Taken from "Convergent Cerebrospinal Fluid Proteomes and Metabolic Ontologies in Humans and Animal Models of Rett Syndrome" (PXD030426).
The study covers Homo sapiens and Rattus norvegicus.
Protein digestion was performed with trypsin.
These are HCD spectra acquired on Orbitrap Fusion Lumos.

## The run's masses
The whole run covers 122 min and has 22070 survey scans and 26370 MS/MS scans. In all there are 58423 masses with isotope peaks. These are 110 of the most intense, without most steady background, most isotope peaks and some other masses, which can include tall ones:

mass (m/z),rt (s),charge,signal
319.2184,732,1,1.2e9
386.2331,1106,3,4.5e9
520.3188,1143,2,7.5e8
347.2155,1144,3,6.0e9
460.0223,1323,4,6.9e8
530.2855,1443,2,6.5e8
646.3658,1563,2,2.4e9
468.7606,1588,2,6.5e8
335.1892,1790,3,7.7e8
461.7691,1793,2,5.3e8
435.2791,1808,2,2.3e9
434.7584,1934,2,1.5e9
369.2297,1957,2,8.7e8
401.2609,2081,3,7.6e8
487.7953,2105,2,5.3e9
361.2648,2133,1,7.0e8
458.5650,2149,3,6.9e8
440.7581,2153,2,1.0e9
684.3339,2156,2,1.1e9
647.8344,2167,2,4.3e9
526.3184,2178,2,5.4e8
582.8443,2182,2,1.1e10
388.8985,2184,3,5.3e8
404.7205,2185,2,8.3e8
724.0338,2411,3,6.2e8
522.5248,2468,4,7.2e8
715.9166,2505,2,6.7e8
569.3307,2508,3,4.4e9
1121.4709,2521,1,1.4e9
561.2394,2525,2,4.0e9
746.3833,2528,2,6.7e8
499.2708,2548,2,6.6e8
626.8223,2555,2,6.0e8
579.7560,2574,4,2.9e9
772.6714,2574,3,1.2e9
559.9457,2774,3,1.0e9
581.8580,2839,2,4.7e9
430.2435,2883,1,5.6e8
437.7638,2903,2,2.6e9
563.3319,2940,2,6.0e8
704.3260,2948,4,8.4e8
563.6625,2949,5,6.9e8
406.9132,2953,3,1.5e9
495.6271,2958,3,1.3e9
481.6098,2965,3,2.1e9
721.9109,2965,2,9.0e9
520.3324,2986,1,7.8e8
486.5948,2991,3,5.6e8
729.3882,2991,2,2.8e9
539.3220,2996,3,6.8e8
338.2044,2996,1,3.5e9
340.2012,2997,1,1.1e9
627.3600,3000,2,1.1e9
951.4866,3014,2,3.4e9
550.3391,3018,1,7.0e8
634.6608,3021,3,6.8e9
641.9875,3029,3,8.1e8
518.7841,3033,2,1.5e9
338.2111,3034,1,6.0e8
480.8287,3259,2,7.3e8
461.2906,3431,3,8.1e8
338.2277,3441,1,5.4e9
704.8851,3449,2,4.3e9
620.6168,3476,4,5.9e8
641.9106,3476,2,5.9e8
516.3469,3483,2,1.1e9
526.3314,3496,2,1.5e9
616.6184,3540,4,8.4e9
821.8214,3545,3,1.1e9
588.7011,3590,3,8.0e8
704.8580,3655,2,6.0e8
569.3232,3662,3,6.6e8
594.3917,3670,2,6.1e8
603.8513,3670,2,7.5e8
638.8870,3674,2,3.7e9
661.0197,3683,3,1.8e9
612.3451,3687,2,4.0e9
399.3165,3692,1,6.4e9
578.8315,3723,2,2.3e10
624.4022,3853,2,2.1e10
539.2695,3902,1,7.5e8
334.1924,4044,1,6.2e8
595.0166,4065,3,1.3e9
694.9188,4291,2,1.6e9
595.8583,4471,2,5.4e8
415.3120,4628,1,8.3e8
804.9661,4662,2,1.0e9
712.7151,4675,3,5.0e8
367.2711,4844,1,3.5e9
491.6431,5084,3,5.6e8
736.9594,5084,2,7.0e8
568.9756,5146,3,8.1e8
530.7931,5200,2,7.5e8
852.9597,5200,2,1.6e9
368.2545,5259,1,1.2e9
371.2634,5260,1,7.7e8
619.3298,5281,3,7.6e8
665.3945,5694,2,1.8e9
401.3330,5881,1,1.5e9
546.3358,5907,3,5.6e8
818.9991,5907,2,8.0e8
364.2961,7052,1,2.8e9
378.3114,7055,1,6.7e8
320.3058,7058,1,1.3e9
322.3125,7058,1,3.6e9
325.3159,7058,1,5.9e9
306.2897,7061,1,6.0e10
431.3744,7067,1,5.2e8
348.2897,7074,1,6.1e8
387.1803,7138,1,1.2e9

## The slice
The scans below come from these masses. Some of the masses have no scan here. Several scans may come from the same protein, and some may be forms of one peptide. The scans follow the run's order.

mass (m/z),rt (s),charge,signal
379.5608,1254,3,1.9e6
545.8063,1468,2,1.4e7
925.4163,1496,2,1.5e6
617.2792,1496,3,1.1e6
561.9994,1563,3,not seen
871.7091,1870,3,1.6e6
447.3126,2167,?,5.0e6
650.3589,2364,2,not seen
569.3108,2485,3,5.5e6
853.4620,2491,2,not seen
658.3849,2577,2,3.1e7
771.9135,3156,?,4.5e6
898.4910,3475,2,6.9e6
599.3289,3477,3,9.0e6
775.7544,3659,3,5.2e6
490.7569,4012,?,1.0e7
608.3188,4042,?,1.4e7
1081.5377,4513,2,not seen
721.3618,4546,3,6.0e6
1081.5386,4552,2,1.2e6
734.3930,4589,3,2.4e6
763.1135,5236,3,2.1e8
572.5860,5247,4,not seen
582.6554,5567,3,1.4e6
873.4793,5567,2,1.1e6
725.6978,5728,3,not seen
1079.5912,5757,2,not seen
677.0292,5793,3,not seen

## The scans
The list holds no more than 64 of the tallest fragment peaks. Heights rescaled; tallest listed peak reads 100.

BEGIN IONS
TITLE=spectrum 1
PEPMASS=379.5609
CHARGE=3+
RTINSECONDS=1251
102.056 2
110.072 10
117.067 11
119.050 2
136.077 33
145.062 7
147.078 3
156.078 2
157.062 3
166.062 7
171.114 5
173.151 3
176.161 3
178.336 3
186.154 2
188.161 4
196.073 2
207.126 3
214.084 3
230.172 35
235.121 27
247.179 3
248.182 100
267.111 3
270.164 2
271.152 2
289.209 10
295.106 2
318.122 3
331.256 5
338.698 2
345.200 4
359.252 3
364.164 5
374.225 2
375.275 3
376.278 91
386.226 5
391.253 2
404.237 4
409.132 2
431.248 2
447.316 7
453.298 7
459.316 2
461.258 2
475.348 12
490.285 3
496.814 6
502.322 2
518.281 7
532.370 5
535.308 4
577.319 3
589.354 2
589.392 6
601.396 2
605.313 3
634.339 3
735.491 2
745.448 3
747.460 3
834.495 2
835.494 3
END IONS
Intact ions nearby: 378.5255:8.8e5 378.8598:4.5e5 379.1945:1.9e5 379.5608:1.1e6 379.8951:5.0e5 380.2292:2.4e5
Peak assignments: 376.278: y1 +K[TMT6plex]; 475.348: y2 +V; 532.370: y3 +G; 589.392: y4 +G; 374.225: b2 +[TMT6plex]-GS; 461.258: b3 +S; 605.313: b5 +SG; 359.252: y1-NH3; 745.448: y6-H2O; 577.319: a5; 230.172: cleaved tag
Interpretation: [TMT6plex]-GSSSGGVK[TMT6plex]
Estimated confidence: 99%

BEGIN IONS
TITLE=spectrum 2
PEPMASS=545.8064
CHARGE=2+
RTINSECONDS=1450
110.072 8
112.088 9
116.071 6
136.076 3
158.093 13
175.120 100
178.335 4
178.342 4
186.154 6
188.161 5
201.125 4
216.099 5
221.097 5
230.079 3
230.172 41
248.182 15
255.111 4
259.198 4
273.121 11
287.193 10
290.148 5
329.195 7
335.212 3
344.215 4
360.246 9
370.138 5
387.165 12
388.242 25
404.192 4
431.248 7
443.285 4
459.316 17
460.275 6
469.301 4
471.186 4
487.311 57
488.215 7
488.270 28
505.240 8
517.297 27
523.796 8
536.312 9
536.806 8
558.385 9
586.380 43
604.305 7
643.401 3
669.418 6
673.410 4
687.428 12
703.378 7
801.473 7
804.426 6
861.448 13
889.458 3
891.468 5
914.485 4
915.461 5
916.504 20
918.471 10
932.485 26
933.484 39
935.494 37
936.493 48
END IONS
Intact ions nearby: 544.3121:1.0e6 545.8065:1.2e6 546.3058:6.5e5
Peak assignments: 175.120: y1 +R; 290.148: y2 +D; 404.192: y3 +N; 505.240: y4 +T; 604.305: y5 +V; 703.378: y6 +V; 804.426: y7 +T; 287.193: b1 +[TMT6plex]-G; 388.242: b2 +T; 487.311: b3 +V; 586.380: b4 +V; 687.428: b5 +T; 801.473: b6 +N; 916.504: b7 +D; 158.093: y1-NH3; 273.121: y2-NH3; 387.165: y3-NH3; 488.215: y4-NH3; 469.301: b3-H2O; 669.418: b5-H2O; 259.198: a1; 360.246: a2; 459.316: a3; 558.385: a4; 536.806: p-H2O(2+); 201.125: TV internal; 216.099: TN internal; 230.079: ND internal; 112.088: imm. R-NH3; 230.172: cleaved tag
Interpretation: [TMT6plex]-GTVVTNDR
Estimated confidence: 99%

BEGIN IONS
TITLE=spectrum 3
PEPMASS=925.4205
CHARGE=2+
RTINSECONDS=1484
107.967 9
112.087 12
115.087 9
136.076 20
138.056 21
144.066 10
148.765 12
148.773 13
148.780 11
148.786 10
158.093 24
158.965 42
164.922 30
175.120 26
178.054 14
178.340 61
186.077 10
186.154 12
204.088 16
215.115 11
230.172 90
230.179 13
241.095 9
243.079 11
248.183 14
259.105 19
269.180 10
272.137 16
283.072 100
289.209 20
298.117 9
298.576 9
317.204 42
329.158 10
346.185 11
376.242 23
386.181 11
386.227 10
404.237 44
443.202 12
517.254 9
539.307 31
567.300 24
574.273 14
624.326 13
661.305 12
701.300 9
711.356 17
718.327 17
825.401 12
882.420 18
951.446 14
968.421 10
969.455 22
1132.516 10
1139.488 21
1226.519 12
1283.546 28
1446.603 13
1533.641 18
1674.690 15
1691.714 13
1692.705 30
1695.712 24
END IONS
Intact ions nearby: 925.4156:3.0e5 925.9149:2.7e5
Peak assignments: 175.120: y1 +R; 346.185: y4 +GGG; 517.254: y7 +GGG; 574.273: y8 +G; 661.305: y9 +S; 718.327: y10 +G; 968.421: y12 +SY; 1139.488: y15 +GGG; 1226.519: y16 +S; 1283.546: y17 +G; 1446.603: y18 +Y; 1533.641: y19 +S; 317.204: b1 +[TMT6plex]-S; 404.237: b2 +S; 567.300: b3 +Y; 624.326: b4 +G; 711.356: b5 +S; 825.401: b7 +GG; 882.420: b8 +G; 969.455: b9 +S; 1132.516: b10 +Y; 158.093: y1-NH3; 215.115: y2-NH3; 272.137: y3-NH3; 329.158: y4-NH3; 386.181: y5-NH3; 443.202: y6-NH3; 701.300: y10-NH3; 386.227: b2-H2O; 951.446: b9-H2O; 289.209: a1; 376.242: a2; 539.307: a3; 259.105: GSGG internal; 112.087: imm. R-NH3; 136.076: imm. Y; 230.172: cleaved tag
Interpretation: [TMT6plex]-SSYGSGGGSYGSGGGGGGGR
Estimated confidence: 99%

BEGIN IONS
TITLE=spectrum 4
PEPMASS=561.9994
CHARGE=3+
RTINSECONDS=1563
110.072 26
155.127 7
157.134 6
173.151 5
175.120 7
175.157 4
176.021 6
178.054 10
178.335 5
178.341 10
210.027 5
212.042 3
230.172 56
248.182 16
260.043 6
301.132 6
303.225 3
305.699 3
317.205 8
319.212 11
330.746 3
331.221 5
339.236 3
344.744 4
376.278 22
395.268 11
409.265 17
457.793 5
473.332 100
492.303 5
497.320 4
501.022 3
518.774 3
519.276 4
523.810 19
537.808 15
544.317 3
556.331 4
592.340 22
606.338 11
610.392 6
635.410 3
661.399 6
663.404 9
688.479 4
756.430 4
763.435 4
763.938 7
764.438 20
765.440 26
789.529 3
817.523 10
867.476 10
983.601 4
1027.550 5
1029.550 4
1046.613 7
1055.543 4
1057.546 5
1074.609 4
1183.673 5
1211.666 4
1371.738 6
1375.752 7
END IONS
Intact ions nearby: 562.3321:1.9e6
Peak assignments: 376.278: y1 +K[TMT6plex]; 473.332: y2 +P; 610.392: y3 +H; 305.699: y3(2+); 867.476: y5 +PC[Carbamidomethyl]; 331.221: b1 +[TMT6plex]-T; 688.479: b2 +K[TMT6plex]; 344.744: b2(2+); 817.523: b3 +E; 409.265: b3(2+); 457.793: b4(2+) +P; 1074.609: b5 +C[Carbamidomethyl]; 537.808: b5(2+); 1211.666: b6 +H; 606.338: b6(2+); 303.225: a1; 789.529: a3; 1046.613: a5; 1183.673: a6; 556.331: p-NH3(3+); 110.072: imm. H; 230.172: cleaved tag
Interpretation: [TMT6plex]-TK[TMT6plex]EPC[Carbamidomethyl]HPK[TMT6plex]
Estimated confidence: 99%

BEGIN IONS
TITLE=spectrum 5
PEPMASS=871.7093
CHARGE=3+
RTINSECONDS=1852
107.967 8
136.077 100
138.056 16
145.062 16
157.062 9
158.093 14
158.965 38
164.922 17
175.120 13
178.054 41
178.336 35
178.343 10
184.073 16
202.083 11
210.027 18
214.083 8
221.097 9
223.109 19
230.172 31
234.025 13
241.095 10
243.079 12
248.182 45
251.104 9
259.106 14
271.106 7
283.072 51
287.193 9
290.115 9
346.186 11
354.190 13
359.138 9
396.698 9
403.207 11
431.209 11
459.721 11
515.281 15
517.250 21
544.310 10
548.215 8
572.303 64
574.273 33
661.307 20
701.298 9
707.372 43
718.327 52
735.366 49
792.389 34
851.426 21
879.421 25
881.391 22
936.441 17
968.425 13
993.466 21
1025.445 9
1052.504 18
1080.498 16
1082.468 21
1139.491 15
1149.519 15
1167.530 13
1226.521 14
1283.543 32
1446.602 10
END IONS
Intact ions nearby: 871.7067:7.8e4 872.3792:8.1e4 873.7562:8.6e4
Against scan 3, the neutral mass is about 763.28 Da heavier. Recurring here: that scan's y8, y9, y10, y12, y15, y16, y17 and y18. Shifted by that mass: scan 3's b1 to 1080.498 (b12 here), b2 to 1167.530 (b13 here).
Peak assignments: 175.120: y1 +R; 346.186: y4 +GGG; 403.207: y5 +G; 517.250: y7 +GG; 574.273: y8 +G; 661.307: y9 +S; 718.327: y10 +G; 881.391: y11 +Y; 968.425: y12 +S; 1025.445: y13 +G; 1082.468: y14 +G; 1139.491: y15 +G; 1226.521: y16 +S; 1283.543: y17 +G; 1446.602: y18 +Y; 287.193: b1 +[TMT6plex]-G; 515.281: b5; 572.303: b6 +G; 735.366: b7 +Y; 792.389: b8 +G; 879.421: b9 +S; 936.441: b10 +G; 993.466: b11 +G; 1080.498: b12 +S; 1167.530: b13 +S; 158.093: y1-NH3; 701.298: y10-NH3; 1149.519: b13-H2O; 544.310: a6; 707.372: a7; 851.426: a9; 1052.504: a12; 145.062: GS internal; 184.073: GSG-H2O internal; 202.083: GSG internal; 223.109: SY-CO internal; 251.104: SY internal; 259.106: GSGG internal; 136.077: imm. Y; 230.172: cleaved tag
Interpretation: [TMT6plex]-GGGGGGYGSGGSSYGSGGGSYGSGGGGGGGR
Estimated confidence: 99%

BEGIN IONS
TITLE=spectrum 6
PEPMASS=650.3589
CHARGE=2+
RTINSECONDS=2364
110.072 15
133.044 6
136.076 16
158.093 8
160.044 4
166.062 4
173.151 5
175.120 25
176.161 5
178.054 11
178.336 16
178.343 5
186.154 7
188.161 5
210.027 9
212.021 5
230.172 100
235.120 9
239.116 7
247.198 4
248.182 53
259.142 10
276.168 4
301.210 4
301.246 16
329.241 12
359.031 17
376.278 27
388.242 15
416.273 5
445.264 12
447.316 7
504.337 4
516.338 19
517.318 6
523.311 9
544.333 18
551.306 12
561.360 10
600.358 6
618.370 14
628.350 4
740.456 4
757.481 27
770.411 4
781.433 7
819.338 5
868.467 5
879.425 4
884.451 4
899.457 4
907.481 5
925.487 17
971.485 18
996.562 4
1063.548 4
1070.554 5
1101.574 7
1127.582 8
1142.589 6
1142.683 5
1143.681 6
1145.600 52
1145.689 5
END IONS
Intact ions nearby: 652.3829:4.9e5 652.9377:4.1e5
Peak assignments: 175.120: y1 +R; 276.168: y2 +T; 884.451: y8; 971.485: y9 +S; 329.241: b1 +[TMT6plex]-V; 416.273: b2 +S; 517.318: b3 +T; 618.370: b4 +T; 781.433: b5 +Y; 868.467: b6 +S; 925.487: b7 +G; 158.093: y1-NH3; 259.142: y2-NH3; 600.358: b4-H2O; 907.481: b7-H2O; 301.246: a1; 136.076: imm. Y; 230.172: cleaved tag
Interpretation: [TMT6plex]-VSTTYSGVTR
Estimated confidence: 99%

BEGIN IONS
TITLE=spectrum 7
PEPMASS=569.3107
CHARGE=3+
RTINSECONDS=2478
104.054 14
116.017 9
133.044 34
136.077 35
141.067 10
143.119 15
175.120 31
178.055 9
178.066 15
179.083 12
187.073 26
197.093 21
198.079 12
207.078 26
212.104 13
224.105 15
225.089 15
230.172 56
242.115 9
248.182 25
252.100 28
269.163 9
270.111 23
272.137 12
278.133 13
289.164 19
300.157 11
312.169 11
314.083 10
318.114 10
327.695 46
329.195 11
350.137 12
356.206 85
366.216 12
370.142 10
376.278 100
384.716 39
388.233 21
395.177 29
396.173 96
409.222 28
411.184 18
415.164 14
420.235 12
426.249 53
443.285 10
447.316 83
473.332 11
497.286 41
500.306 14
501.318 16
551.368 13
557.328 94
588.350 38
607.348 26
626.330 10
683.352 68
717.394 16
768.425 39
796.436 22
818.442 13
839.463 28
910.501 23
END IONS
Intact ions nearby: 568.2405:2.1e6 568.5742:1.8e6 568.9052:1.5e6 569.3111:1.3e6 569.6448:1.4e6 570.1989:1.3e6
Peak assignments: 175.120: y1 +R; 329.195: y3 +PG; 426.249: y4 +P; 497.286: y5 +A; 626.330: y6 +E; 683.352: y7 +G; 796.436: y8 +L; 443.285: b3 +[TMT6plex]-AAA; 500.306: b4 +G; 557.328: b5 +G; 768.425: b8 +PGG; 839.463: b9 +A; 910.501: b10 +A; 312.169: y3-NH3; 409.222: y4-NH3; 212.104: GGP internal; 300.157: LGE internal; 230.172: cleaved tag
Interpretation: [TMT6plex]-AAAGGPGGAALGEAPPGR
Estimated confidence: 99%

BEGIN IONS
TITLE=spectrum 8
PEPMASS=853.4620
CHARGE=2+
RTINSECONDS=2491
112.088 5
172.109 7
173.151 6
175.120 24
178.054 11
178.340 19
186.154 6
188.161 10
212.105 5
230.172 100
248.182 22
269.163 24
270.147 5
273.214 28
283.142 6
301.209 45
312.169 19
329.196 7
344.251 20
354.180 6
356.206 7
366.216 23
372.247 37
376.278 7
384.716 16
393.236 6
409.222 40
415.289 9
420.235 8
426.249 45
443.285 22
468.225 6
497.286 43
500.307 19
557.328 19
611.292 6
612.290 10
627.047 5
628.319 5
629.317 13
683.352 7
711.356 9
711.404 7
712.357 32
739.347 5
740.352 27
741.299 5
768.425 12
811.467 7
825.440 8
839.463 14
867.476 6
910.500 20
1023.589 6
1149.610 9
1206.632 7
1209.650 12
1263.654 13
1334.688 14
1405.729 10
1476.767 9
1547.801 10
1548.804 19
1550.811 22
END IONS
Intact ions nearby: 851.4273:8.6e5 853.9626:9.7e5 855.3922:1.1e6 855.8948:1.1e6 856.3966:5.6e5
Same neutral mass as scan 7, at another charge and at about the same time. The peaks in common include scan 7's b8, b9, b10, y1, y3, y4, y5 and y7.
Peak assignments: 175.120: y1 +R; 329.196: y3 +PG; 426.249: y4 +P; 497.286: y5 +A; 683.352: y7 +GE; 867.476: y9 +AL; 1149.610: y13; 1206.632: y14 +G; 1263.654: y15 +G; 1334.688: y16 +A; 1405.729: y17 +A; 301.209: b1 +[TMT6plex]-A; 372.247: b2 +A; 443.285: b3 +A; 500.307: b4 +G; 557.328: b5 +G; 711.404: b7 +PG; 768.425: b8 +G; 839.463: b9 +A; 910.500: b10 +A; 1023.589: b11 +L; 1209.650: b13 +GE; 312.169: y3-NH3; 409.222: y4-NH3; 273.214: a1; 344.251: a2; 415.289: a3; 811.467: a9; 212.105: GGP internal; 283.142: AGGP internal; 354.180: PGGAA internal; 112.088: imm. R-NH3; 230.172: cleaved tag
Interpretation: [TMT6plex]-AAAGGPGGAALGEAPPGR
Estimated confidence: 99%

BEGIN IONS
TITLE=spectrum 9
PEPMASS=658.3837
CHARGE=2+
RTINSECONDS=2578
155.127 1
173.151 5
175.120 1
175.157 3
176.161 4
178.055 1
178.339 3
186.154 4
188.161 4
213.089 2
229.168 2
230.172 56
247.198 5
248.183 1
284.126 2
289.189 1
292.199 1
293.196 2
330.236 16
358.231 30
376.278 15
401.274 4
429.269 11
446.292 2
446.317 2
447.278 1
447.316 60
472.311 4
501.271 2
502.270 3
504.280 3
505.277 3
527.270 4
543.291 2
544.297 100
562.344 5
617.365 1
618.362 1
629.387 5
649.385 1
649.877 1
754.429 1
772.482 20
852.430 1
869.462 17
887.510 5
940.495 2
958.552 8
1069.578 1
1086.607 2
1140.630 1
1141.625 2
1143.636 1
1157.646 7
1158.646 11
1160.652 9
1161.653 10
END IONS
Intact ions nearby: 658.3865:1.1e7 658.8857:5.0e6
Peak assignments: 376.278: y1 +K[TMT6plex]; 447.316: y2 +A; 562.344: y3 +D; 772.482: y5 +LP; 887.510: y6 +D; 958.552: y7 +A; 358.231: b1 +[TMT6plex]-Q; 429.269: b2 +A; 544.297: b3 +D; 754.429: b5 +LP; 869.462: b6 +D; 940.495: b7 +A; 527.270: b3-NH3; 852.430: b6-NH3; 330.236: a1; 401.274: a2; 649.385: p-H2O(2+); 649.877: p-NH3(2+); 213.089: PD internal; 284.126: PDA internal; 230.172: cleaved tag
Interpretation: [TMT6plex]-QADLPDAK[TMT6plex]
Estimated confidence: 95%

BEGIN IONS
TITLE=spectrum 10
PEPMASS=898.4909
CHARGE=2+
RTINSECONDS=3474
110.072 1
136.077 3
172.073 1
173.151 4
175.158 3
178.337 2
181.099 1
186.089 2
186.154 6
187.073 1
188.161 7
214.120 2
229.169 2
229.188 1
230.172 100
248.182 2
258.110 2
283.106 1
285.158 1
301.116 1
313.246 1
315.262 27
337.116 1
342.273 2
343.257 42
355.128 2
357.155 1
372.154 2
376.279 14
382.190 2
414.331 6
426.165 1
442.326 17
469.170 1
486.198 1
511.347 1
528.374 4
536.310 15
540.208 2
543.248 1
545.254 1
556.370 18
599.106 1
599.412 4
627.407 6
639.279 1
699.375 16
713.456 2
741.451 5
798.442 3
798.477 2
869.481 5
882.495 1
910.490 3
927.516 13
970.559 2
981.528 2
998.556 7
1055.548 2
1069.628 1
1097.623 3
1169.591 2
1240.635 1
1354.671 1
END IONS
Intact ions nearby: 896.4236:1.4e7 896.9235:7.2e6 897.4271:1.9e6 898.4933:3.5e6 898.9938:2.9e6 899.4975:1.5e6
Peak assignments: 376.279: y1 +K[TMT6plex]; 536.310: y2 +C[Carbamidomethyl]; 699.375: y3 +Y; 798.442: y4 +V; 869.481: y5 +A; 1055.548: y7 +GE; 1169.591: y8 +N; 1240.635: y9 +A; 1354.671: y10 +N; 343.257: b1 +[TMT6plex]-L; 442.326: b2 +V; 556.370: b3 +N; 627.407: b4 +A; 741.451: b5 +N; 798.477: b6 +G; 927.516: b7 +E; 998.556: b8 +A; 1097.623: b9 +V; 910.490: b7-NH3; 981.528: b8-NH3; 315.262: a1; 414.331: a2; 528.374: a3; 599.412: a4; 713.456: a5; 970.559: a8; 1069.628: a9; 172.073: NG internal; 186.089: NA internal; 187.073: GE internal; 214.120: VN internal; 258.110: GEA internal; 283.106: NGE-H2O internal; 285.158: VNA internal; 301.116: NGE internal; 357.155: NANG internal; 372.154: ANGE internal; 136.077: imm. Y; 230.172: cleaved tag
Interpretation: [TMT6plex]-LVNANGEAVYC[Carbamidomethyl]K[TMT6plex]
Estimated confidence: 99%

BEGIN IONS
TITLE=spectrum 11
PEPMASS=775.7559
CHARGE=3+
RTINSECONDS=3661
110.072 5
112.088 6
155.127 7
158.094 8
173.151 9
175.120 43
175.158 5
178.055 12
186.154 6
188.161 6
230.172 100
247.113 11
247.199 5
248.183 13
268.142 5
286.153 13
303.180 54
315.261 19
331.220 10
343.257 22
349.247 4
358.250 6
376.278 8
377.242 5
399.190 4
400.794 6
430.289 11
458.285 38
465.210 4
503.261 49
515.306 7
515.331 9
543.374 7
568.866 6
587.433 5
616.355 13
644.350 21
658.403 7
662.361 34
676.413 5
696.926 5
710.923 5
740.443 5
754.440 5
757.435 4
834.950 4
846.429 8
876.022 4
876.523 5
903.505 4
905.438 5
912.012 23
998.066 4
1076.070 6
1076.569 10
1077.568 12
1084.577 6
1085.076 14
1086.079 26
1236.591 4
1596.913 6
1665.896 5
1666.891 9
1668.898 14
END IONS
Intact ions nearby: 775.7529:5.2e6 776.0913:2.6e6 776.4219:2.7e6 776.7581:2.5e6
Peak assignments: none
Interpretation: unidentified

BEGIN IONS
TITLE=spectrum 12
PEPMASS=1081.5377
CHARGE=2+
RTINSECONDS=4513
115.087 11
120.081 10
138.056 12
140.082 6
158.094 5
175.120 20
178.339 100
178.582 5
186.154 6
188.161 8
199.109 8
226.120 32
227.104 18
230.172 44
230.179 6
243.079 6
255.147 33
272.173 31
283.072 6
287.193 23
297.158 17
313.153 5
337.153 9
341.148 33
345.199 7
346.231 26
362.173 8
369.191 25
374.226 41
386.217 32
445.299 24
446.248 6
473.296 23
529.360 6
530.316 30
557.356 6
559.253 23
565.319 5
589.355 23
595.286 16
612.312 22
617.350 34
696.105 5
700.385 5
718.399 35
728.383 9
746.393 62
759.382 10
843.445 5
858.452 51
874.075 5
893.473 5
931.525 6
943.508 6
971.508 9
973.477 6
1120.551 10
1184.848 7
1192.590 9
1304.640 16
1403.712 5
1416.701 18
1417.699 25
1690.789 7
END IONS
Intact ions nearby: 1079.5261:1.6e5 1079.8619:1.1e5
Peak assignments: 175.120: y1 +R; 272.173: y2 +P; 386.217: y3 +N; 612.312: y5 +PE; 759.382: y6 +F; 858.452: y7 +V; 973.477: y8 +D; 1120.551: y9 +F; 1416.701: y12 +PQA; 287.193: b1 +[TMT6plex]-G; 374.226: b2 +S; 473.296: b3 +V; 530.316: b4 +G; 617.350: b5 +S; 746.393: b6 +E; 843.445: b7 +P; 971.508: b8 +Q; 1304.640: b11 +AFD; 1403.712: b12 +V; 158.094: y1-NH3; 255.147: y2-NH3; 369.191: y3-NH3; 595.286: y5-NH3; 728.383: b6-H2O; 346.231: a2; 445.299: a3; 589.355: a5; 718.399: a6; 943.508: a8; 199.109: EP-CO internal; 226.120: PQ internal; 227.104: EP internal; 297.158: PQA internal; 341.148: PEN internal; 362.173: FDV internal; 559.253: PQAFD internal; 120.081: imm. F; 230.172: cleaved tag; 1417.699: y12 isotope
Interpretation: [TMT6plex]-GSVGSEPQAFDVFPENPR
Estimated confidence: 99%

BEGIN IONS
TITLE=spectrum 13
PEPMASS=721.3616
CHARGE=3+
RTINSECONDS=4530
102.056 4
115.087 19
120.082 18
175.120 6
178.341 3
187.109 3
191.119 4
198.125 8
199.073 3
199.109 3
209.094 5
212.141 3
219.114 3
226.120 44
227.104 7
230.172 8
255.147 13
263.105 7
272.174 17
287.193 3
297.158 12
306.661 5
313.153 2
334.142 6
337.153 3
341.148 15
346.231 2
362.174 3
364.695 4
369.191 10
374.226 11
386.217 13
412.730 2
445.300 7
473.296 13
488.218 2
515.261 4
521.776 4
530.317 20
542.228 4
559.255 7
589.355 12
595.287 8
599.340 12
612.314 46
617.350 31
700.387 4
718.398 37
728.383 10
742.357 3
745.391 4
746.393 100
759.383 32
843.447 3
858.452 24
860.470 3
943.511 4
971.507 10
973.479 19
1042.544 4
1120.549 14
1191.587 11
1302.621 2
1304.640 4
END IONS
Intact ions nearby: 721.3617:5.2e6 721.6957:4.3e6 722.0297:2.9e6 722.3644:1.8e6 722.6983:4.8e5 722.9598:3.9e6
The same neutral mass as scan 12, in a different charge state and at about the same time. The peaks in common include that scan's y1, y2, y3, y5, y6, y7, y8 and y9.
Peak assignments: 175.120: y1 +R; 272.174: y2 +P; 386.217: y3 +N; 515.261: y4 +E; 612.314: y5 +P; 306.661: y5(2+); 759.383: y6 +F; 858.452: y7 +V; 973.479: y8 +D; 1120.549: y9 +F; 1191.587: y10 +A; 287.193: b1 +[TMT6plex]-G; 374.226: b2 +S; 473.296: b3 +V; 530.317: b4 +G; 617.350: b5 +S; 746.393: b6 +E; 843.447: b7 +P; 971.507: b8 +Q; 1042.544: b9 +A; 1304.640: b11 +FD; 255.147: y2-NH3; 369.191: y3-NH3; 595.287: y5-NH3; 742.357: y6-NH3; 1302.621: y11-NH3; 599.340: b5-H2O; 728.383: b6-H2O; 346.231: a2; 445.300: a3; 589.355: a5; 718.398: a6; 943.511: a8; 187.109: SV internal; 191.119: AF-CO internal; 198.125: PQ-CO internal; 199.109: EP-CO internal; 209.094: EP-H2O internal; 219.114: AF internal; 226.120: PQ internal; 227.104: EP internal; 263.105: FD internal; 297.158: PQA internal; 334.142: AFD internal; 341.148: PEN internal; 362.174: FDV internal; 488.218: FPEN internal; 559.255: PQAFD internal; 102.056: imm. E; 120.082: imm. F; 230.172: cleaved tag
Interpretation: [TMT6plex]-GSVGSEPQAFDVFPENPR
Estimated confidence: 99%

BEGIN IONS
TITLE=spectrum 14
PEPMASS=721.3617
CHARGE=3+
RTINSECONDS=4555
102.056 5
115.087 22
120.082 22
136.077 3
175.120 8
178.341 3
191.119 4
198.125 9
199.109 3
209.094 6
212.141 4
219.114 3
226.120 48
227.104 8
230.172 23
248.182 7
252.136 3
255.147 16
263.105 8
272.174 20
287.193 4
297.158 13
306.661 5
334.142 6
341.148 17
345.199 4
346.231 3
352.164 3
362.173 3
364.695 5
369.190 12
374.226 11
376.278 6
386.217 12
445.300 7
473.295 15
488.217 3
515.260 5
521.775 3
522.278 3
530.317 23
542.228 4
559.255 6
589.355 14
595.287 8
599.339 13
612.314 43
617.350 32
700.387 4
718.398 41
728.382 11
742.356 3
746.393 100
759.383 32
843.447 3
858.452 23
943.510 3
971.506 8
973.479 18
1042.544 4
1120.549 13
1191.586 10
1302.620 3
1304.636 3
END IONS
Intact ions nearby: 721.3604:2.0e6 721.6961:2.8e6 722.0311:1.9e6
The same precursor as scan 13 and at about the same time. Shared peaks include that scan's y4, y5, y5(2+), y6, y7, y8, y9 and y10.
Peak assignments: 175.120: y1 +R; 272.174: y2 +P; 386.217: y3 +N; 515.260: y4 +E; 612.314: y5 +P; 306.661: y5(2+); 759.383: y6 +F; 858.452: y7 +V; 973.479: y8 +D; 1120.549: y9 +F; 1191.586: y10 +A; 287.193: b1 +[TMT6plex]-G; 374.226: b2 +S; 473.295: b3 +V; 530.317: b4 +G; 617.350: b5 +S; 746.393: b6 +E; 843.447: b7 +P; 971.506: b8 +Q; 1042.544: b9 +A; 1304.636: b11 +FD; 255.147: y2-NH3; 369.190: y3-NH3; 595.287: y5-NH3; 742.356: y6-NH3; 1302.620: y11-NH3; 599.339: b5-H2O; 728.382: b6-H2O; 346.231: a2; 445.300: a3; 589.355: a5; 718.398: a6; 943.510: a8; 191.119: AF-CO internal; 198.125: PQ-CO internal; 199.109: EP-CO internal; 209.094: EP-H2O internal; 219.114: AF internal; 226.120: PQ internal; 227.104: EP internal; 263.105: FD internal; 297.158: PQA internal; 334.142: AFD internal; 341.148: PEN internal; 362.173: FDV internal; 488.217: FPEN internal; 559.255: PQAFD internal; 102.056: imm. E; 120.082: imm. F; 230.172: cleaved tag
Interpretation: [TMT6plex]-GSVGSEPQAFDVFPENPR
Estimated confidence: 99%

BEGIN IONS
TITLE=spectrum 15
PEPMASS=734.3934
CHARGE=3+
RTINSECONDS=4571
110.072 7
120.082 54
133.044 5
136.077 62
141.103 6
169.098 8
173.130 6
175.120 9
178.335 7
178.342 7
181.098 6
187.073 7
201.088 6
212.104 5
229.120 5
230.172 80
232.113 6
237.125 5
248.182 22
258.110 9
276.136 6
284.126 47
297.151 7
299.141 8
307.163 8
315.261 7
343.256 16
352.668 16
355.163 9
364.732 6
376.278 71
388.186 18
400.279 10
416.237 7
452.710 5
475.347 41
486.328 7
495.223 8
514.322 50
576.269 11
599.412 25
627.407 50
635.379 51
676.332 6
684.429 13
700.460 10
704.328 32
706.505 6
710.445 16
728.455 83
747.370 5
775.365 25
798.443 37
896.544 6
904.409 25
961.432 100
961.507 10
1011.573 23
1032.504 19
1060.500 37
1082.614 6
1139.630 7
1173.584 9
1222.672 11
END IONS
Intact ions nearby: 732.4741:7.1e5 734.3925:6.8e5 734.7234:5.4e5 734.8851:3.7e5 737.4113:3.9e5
Peak assignments: 376.278: y1 +K[TMT6plex]; 475.347: y2 +V; 635.379: y3 +C[Carbamidomethyl]; 798.443: y4 +Y; 961.507: y5 +Y; 343.256: b1 +[TMT6plex]-I; 400.279: b2 +G; 514.322: b3 +N; 627.407: b4 +I; 728.455: b5 +T; 896.544: b7 +PA; 1011.573: b8 +D; 1082.614: b9 +A; 1139.630: b10 +G; 1173.584: y8-NH3; 710.445: b5-H2O; 1222.672: b11-H2O; 315.261: a1; 486.328: a3; 599.412: a4; 700.460: a5; 141.103: PA-CO internal; 169.098: PA internal; 187.073: AD internal; 258.110: ADA internal; 284.126: PAD internal; 355.163: PADA internal; 133.044: imm. C(cam); 136.077: imm. Y; 230.172: cleaved tag
Interpretation: [TMT6plex]-IGNITPADAGTYYC[Carbamidomethyl]VK[TMT6plex]
Estimated confidence: 99%

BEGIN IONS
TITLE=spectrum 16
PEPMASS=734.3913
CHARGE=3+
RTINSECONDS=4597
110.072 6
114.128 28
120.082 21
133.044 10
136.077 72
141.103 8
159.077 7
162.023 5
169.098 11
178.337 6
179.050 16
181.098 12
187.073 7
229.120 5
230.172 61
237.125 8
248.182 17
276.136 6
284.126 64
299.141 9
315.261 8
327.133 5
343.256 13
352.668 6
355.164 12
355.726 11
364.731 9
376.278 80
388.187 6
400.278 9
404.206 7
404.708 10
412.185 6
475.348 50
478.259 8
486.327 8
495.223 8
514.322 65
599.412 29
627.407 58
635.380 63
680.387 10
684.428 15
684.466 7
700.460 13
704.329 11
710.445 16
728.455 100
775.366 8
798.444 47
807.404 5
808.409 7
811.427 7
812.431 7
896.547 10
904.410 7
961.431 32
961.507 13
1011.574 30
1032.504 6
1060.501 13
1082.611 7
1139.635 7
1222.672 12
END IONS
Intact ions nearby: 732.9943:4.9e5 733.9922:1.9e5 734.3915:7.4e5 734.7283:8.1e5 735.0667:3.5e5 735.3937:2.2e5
The same precursor as scan 15 and at about the same time. Recurring here: that scan's b8, b9, b10, y1, y2, y3, y4 and y5.
Peak assignments: 376.278: y1 +K[TMT6plex]; 475.348: y2 +V; 635.380: y3 +C[Carbamidomethyl]; 798.444: y4 +Y; 961.507: y5 +Y; 343.256: b1 +[TMT6plex]-I; 400.278: b2 +G; 514.322: b3 +N; 627.407: b4 +I; 728.455: b5 +T; 896.547: b7 +PA; 1011.574: b8 +D; 1082.611: b9 +A; 1139.635: b10 +G; 710.445: b5-H2O; 1222.672: b11-H2O; 315.261: a1; 486.327: a3; 599.412: a4; 700.460: a5; 141.103: PA-CO internal; 159.077: GT internal; 169.098: PA internal; 187.073: AD internal; 284.126: PAD internal; 355.164: PADA internal; 412.185: PADAG internal; 133.044: imm. C(cam); 136.077: imm. Y; 230.172: cleaved tag
Interpretation: [TMT6plex]-IGNITPADAGTYYC[Carbamidomethyl]VK[TMT6plex]
Estimated confidence: 99%

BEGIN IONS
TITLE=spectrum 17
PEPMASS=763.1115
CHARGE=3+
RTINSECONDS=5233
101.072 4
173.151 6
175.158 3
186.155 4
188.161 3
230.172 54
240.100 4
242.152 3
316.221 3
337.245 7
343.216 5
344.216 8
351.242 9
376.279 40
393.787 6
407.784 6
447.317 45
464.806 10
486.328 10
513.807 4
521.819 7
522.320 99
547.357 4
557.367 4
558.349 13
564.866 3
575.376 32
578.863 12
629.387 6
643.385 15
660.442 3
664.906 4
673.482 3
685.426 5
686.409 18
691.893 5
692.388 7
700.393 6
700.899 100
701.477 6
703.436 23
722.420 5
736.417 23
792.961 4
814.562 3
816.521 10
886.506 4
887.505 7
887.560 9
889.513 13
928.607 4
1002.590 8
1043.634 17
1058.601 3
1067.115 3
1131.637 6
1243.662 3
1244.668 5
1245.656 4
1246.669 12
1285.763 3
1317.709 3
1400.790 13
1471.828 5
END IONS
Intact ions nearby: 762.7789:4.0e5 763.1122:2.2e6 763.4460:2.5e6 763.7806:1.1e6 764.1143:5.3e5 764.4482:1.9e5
Peak assignments: 376.279: y1 +K[TMT6plex]; 447.317: y2 +A; 575.376: y3 +Q; 703.436: y4 +Q; 816.521: y5 +L; 887.560: y6 +A; 1002.590: y7 +D; 1131.637: y8 +E; 344.216: b1 +[TMT6plex]-N; 701.477: b2 +K[TMT6plex]; 351.242: b2(2+); 814.562: b3 +L; 407.784: b3(2+); 928.607: b4 +N; 464.806: b4(2+); 1043.634: b5 +D; 522.320: b5(2+); 578.863: b6(2+) +L; 1285.763: b7 +E; 643.385: b7(2+); 1400.790: b8 +D; 700.899: b8(2+); 1471.828: b9 +A; 736.417: b9(2+); 792.961: b10(2+) +L; 557.367: y3-H2O; 558.349: y3-NH3; 685.426: y4-H2O; 686.409: y4-NH3; 513.807: b5-NH3(2+); 691.893: b8-H2O(2+); 692.388: b8-NH3(2+); 316.221: a1; 673.482: a2; 242.152: LQ internal; 101.072: imm. Q; 230.172: cleaved tag
Interpretation: [TMT6plex]-NK[TMT6plex]LNDLEDALQQAK[TMT6plex]
Estimated confidence: 99%

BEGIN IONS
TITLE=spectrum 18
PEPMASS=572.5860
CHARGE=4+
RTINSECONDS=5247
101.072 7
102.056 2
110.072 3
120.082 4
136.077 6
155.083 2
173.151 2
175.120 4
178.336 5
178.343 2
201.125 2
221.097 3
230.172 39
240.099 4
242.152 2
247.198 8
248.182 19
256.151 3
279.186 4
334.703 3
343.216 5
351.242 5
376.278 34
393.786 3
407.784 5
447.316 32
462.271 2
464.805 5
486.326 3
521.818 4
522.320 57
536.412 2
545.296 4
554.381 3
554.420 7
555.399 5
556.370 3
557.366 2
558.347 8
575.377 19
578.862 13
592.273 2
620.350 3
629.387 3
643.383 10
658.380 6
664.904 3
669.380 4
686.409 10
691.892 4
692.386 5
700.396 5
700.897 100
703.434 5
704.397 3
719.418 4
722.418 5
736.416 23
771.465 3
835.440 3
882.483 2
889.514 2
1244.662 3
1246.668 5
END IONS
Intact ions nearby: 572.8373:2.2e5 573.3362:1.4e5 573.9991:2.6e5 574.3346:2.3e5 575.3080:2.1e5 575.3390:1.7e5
Same neutral mass as scan 17, in a different charge state and at about the same time. Shared peaks include scan 17's b6(2+), b7(2+), b8(2+), b9(2+), y1, y2, y3 and y4.
Peak assignments: 376.278: y1 +K[TMT6plex]; 447.316: y2 +A; 575.377: y3 +Q; 703.434: y4 +Q; 351.242: b2(2+) +[TMT6plex]-NK[TMT6plex]; 407.784: b3(2+) +L; 464.805: b4(2+) +N; 522.320: b5(2+) +D; 578.862: b6(2+) +L; 643.383: b7(2+) +E; 700.897: b8(2+) +D; 736.416: b9(2+) +A; 557.366: y3-H2O; 558.347: y3-NH3; 686.409: y4-NH3; 691.892: b8-H2O(2+); 692.386: b8-NH3(2+); 242.152: LQ internal; 101.072: imm. Q; 102.056: imm. E; 230.172: cleaved tag
Interpretation: [TMT6plex]-NK[TMT6plex]LNDLEDALQQAK[TMT6plex]
Estimated confidence: 99%

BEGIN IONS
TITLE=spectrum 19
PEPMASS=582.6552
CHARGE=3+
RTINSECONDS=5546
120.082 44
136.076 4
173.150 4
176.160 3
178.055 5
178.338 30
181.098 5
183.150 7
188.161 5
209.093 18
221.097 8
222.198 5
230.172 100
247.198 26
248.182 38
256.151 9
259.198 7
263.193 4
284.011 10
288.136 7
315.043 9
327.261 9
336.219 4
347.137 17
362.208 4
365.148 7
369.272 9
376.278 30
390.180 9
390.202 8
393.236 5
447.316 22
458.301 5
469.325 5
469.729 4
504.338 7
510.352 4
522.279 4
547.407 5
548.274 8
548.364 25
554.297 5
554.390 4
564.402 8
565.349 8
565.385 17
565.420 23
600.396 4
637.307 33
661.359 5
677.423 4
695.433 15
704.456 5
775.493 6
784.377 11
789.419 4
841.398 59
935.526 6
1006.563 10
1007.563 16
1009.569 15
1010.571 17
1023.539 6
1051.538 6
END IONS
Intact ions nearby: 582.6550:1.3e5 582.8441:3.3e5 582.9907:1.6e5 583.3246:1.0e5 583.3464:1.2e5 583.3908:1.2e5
Peak assignments: 376.278: y1 +K[TMT6plex]; 447.316: y2 +A; 548.364: y3 +T; 695.433: y4 +F; 393.236: b1 +[TMT6plex]-Y; 522.279: b2 +E; 637.307: b3 +D; 784.377: b4 +F; 841.398: b5 +G; 1051.538: b7 +PL; 677.423: y4-H2O; 1023.539: a7; 362.208: LFT internal; 120.082: imm. F; 136.076: imm. Y; 230.172: cleaved tag
Interpretation: [TMT6plex]-YEDFGPLFTAK[TMT6plex]
Estimated confidence: 99%

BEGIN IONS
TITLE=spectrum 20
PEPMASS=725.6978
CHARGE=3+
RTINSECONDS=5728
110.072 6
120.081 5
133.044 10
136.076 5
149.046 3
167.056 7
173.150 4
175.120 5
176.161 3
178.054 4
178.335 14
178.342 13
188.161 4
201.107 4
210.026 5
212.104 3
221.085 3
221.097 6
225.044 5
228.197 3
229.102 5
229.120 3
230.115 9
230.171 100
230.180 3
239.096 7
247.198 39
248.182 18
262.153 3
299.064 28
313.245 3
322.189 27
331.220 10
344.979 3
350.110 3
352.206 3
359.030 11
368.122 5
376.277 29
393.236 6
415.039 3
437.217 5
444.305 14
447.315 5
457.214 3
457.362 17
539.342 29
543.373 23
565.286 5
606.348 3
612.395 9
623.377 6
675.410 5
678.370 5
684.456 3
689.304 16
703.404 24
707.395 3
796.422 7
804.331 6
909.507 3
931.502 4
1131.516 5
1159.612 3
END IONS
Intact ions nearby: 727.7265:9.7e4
Peak assignments: 175.120: y1 +R; 322.189: y2 +F; 437.217: y3 +D; 689.304: y5 +HD; 804.331: y6 +D; 1131.516: y9 +DVI; 331.220: b1 +[TMT6plex]-T; 444.305: b2 +I; 543.373: b3 +V; 703.404: b4 +C[Carbamidomethyl]; 931.502: b6 +PM; 1159.612: b8 +ID; 675.410: a4; 368.122: DHD internal; 457.214: PMID internal; 110.072: imm. H; 120.081: imm. F; 133.044: imm. C(cam); 230.171: cleaved tag
Interpretation: [TMT6plex]-TIVC[Carbamidomethyl]PMIDVIDHDDFR
Estimated confidence: 99%

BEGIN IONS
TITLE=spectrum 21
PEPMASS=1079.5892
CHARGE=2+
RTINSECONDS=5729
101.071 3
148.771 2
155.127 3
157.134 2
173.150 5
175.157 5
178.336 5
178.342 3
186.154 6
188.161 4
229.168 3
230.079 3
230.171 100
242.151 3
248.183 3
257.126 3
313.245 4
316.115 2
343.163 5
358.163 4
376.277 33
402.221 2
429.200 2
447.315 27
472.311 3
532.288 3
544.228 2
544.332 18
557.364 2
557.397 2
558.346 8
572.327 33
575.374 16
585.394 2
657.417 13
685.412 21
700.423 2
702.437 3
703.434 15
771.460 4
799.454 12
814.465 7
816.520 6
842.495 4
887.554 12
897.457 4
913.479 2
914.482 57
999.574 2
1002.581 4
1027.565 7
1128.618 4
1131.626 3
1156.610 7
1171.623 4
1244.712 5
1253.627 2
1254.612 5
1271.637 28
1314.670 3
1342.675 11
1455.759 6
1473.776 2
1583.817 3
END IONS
Against scan 17, the neutral mass is about 129.15 Da lighter. The peaks in common include scan 17's y1, y2, y3, y4, y5, y6, y7 and y8. Moved by the same mass: scan 17's b2 to 572.327, b3 to 685.412, b4 to 799.454, b5 to 914.482, b7 to 1156.610.
Peak assignments: 376.277: y1 +K[TMT6plex]; 447.315: y2 +A; 575.374: y3 +Q; 703.434: y4 +Q; 816.520: y5 +L; 887.554: y6 +A; 1002.581: y7 +D; 1131.626: y8 +E; 1244.712: y9 +L; 1473.776: y11 +ND; 572.327: b2 +[TMT6plex]-NK[Succinyl]; 685.412: b3 +L; 799.454: b4 +N; 914.482: b5 +D; 1027.565: b6 +L; 1156.610: b7 +E; 1271.637: b8 +D; 1342.675: b9 +A; 1455.759: b10 +L; 1583.817: b11 +Q; 557.364: y3-H2O; 558.346: y3-NH3; 897.457: b5-NH3; 1253.627: b8-H2O; 1254.612: b8-NH3; 544.332: a2; 657.417: a3; 771.460: a4; 999.574: a6; 1128.618: a7; 230.079: ND internal; 242.151: LQ internal; 257.126: QQ internal; 316.115: EDA internal; 343.163: LND internal; 358.163: DLE internal; 429.200: LEDA internal; 101.071: imm. Q; 230.171: cleaved tag
Interpretation: [TMT6plex]-NK[Succinyl]LNDLEDALQQAK[TMT6plex]
Estimated confidence: 90%

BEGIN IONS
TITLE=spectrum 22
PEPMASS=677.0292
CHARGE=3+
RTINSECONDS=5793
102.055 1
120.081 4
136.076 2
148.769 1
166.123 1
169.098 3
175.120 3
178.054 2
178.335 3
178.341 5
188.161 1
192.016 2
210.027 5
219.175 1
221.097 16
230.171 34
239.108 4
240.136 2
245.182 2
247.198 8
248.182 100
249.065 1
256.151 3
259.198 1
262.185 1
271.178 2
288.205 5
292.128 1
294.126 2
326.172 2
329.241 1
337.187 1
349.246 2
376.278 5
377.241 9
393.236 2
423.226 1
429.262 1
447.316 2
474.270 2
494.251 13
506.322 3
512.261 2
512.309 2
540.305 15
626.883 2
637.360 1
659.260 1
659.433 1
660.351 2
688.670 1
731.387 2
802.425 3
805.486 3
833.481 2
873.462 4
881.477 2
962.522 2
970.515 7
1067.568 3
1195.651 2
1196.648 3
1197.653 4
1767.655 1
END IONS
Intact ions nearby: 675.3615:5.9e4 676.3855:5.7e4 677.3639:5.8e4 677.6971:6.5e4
Peak assignments: 175.120: y1 +R; 288.205: y2 +I; 474.270: y4 +GE; 660.351: y5 +W; 731.387: y6 +A; 802.425: y7 +A; 873.462: y8 +A; 970.515: y9 +P; 1067.568: y10 +P; 377.241: b1 +[TMT6plex]-F; 540.305: b2 +Y; 637.360: b3 +P; 833.481: b5 +PV; 962.522: b6 +E; 271.178: y2-NH3; 349.246: a1; 512.309: a2; 805.486: a5; 240.136: PAA internal; 326.172: PVE internal; 337.187: PPAA internal; 423.226: PPVE internal; 102.055: imm. E; 120.081: imm. F; 136.076: imm. Y; 230.171: cleaved tag
Interpretation: [TMT6plex]-FYPPVEPPAAAWGEIR
Estimated confidence: 99%

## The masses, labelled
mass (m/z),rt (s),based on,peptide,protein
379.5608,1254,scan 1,[TMT6plex]-GSSSGGVK[TMT6plex],KRT1 (or a close relative)
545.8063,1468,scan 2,[TMT6plex]-GTVVTNDR,FUCA2
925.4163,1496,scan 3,[TMT6plex]-SSYGSGGGSYGSGGGGGGGR,KRT1 (or a close relative)
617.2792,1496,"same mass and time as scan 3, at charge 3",[TMT6plex]-SSYGSGGGSYGSGGGGGGGR,KRT1 (or a close relative)
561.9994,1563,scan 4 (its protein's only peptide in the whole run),[TMT6plex]-TK[TMT6plex]EPC[Carbamidomethyl]HPK[TMT6plex],SPRR1A (or a close relative) (rests on one peptide)
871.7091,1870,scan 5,[TMT6plex]-GGGGGGYGSGGSSYGSGGGSYGSGGGGGGGR,KRT1 (or a close relative)
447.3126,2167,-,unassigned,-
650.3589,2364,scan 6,[TMT6plex]-VSTTYSGVTR,KRT1 (or a close relative)
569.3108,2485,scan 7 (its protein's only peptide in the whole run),[TMT6plex]-AAAGGPGGAALGEAPPGR,CBLN3 (rests on one peptide)
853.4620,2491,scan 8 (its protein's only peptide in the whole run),[TMT6plex]-AAAGGPGGAALGEAPPGR,CBLN3 (rests on one peptide)
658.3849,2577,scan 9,[TMT6plex]-QADLPDAK[TMT6plex],PRRT3
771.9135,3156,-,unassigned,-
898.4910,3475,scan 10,[TMT6plex]-LVNANGEAVYC[Carbamidomethyl]K[TMT6plex],CAT
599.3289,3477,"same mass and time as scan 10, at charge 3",[TMT6plex]-LVNANGEAVYC[Carbamidomethyl]K[TMT6plex],CAT
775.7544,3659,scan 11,unassigned,-
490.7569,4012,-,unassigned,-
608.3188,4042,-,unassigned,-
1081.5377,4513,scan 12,[TMT6plex]-GSVGSEPQAFDVFPENPR,PRRT3
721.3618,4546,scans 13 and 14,[TMT6plex]-GSVGSEPQAFDVFPENPR,PRRT3
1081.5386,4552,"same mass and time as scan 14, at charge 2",[TMT6plex]-GSVGSEPQAFDVFPENPR,PRRT3
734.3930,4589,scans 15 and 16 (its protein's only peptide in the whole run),[TMT6plex]-IGNITPADAGTYYC[Carbamidomethyl]VK[TMT6plex],SIRPA (rests on one peptide)
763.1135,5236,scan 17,[TMT6plex]-NK[TMT6plex]LNDLEDALQQAK[TMT6plex],KRT1 (or a close relative)
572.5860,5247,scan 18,[TMT6plex]-NK[TMT6plex]LNDLEDALQQAK[TMT6plex],KRT1 (or a close relative)
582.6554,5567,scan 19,[TMT6plex]-YEDFGPLFTAK[TMT6plex],FUCA2
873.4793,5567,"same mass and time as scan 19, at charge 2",[TMT6plex]-YEDFGPLFTAK[TMT6plex],FUCA2
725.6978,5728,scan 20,[TMT6plex]-TIVC[Carbamidomethyl]PMIDVIDHDDFR,GALNT10
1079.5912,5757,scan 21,[TMT6plex]-NK[Succinyl]LNDLEDALQQAK[TMT6plex],KRT1 (or a close relative)
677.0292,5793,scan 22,[TMT6plex]-FYPPVEPPAAAWGEIR,GALNT10

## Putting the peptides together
- Scans 1, 3, 5, 6, 17, 18 and 21: 5 peptides of Keratin, type II cytoskeletal 1 (KRT1, P04264, Homo sapiens). These scans cover residues 442-455, 519-549, 617-624 and 635-644 of its 644 residues.
- Scans 2 and 19: 2 peptides of Plasma alpha-L-fucosidase (FUCA2, Q9BTY2, Homo sapiens). These scans cover residues 100-110 and 255-262 of its 467 residues.
- Scans 9, 12, 13 and 14: 2 peptides of Proline-rich transmembrane protein 3 (PRRT3, Q5FWE3, Homo sapiens). These scans cover residues 49-66 and 309-316 of its 981 residues.
- Scans 20 and 22: 2 peptides of Polypeptide N-acetylgalactosaminyltransferase 10 (GALNT10, Q86SR1, Homo sapiens). These scans cover residues 260-275 and 449-464 of its 603 residues.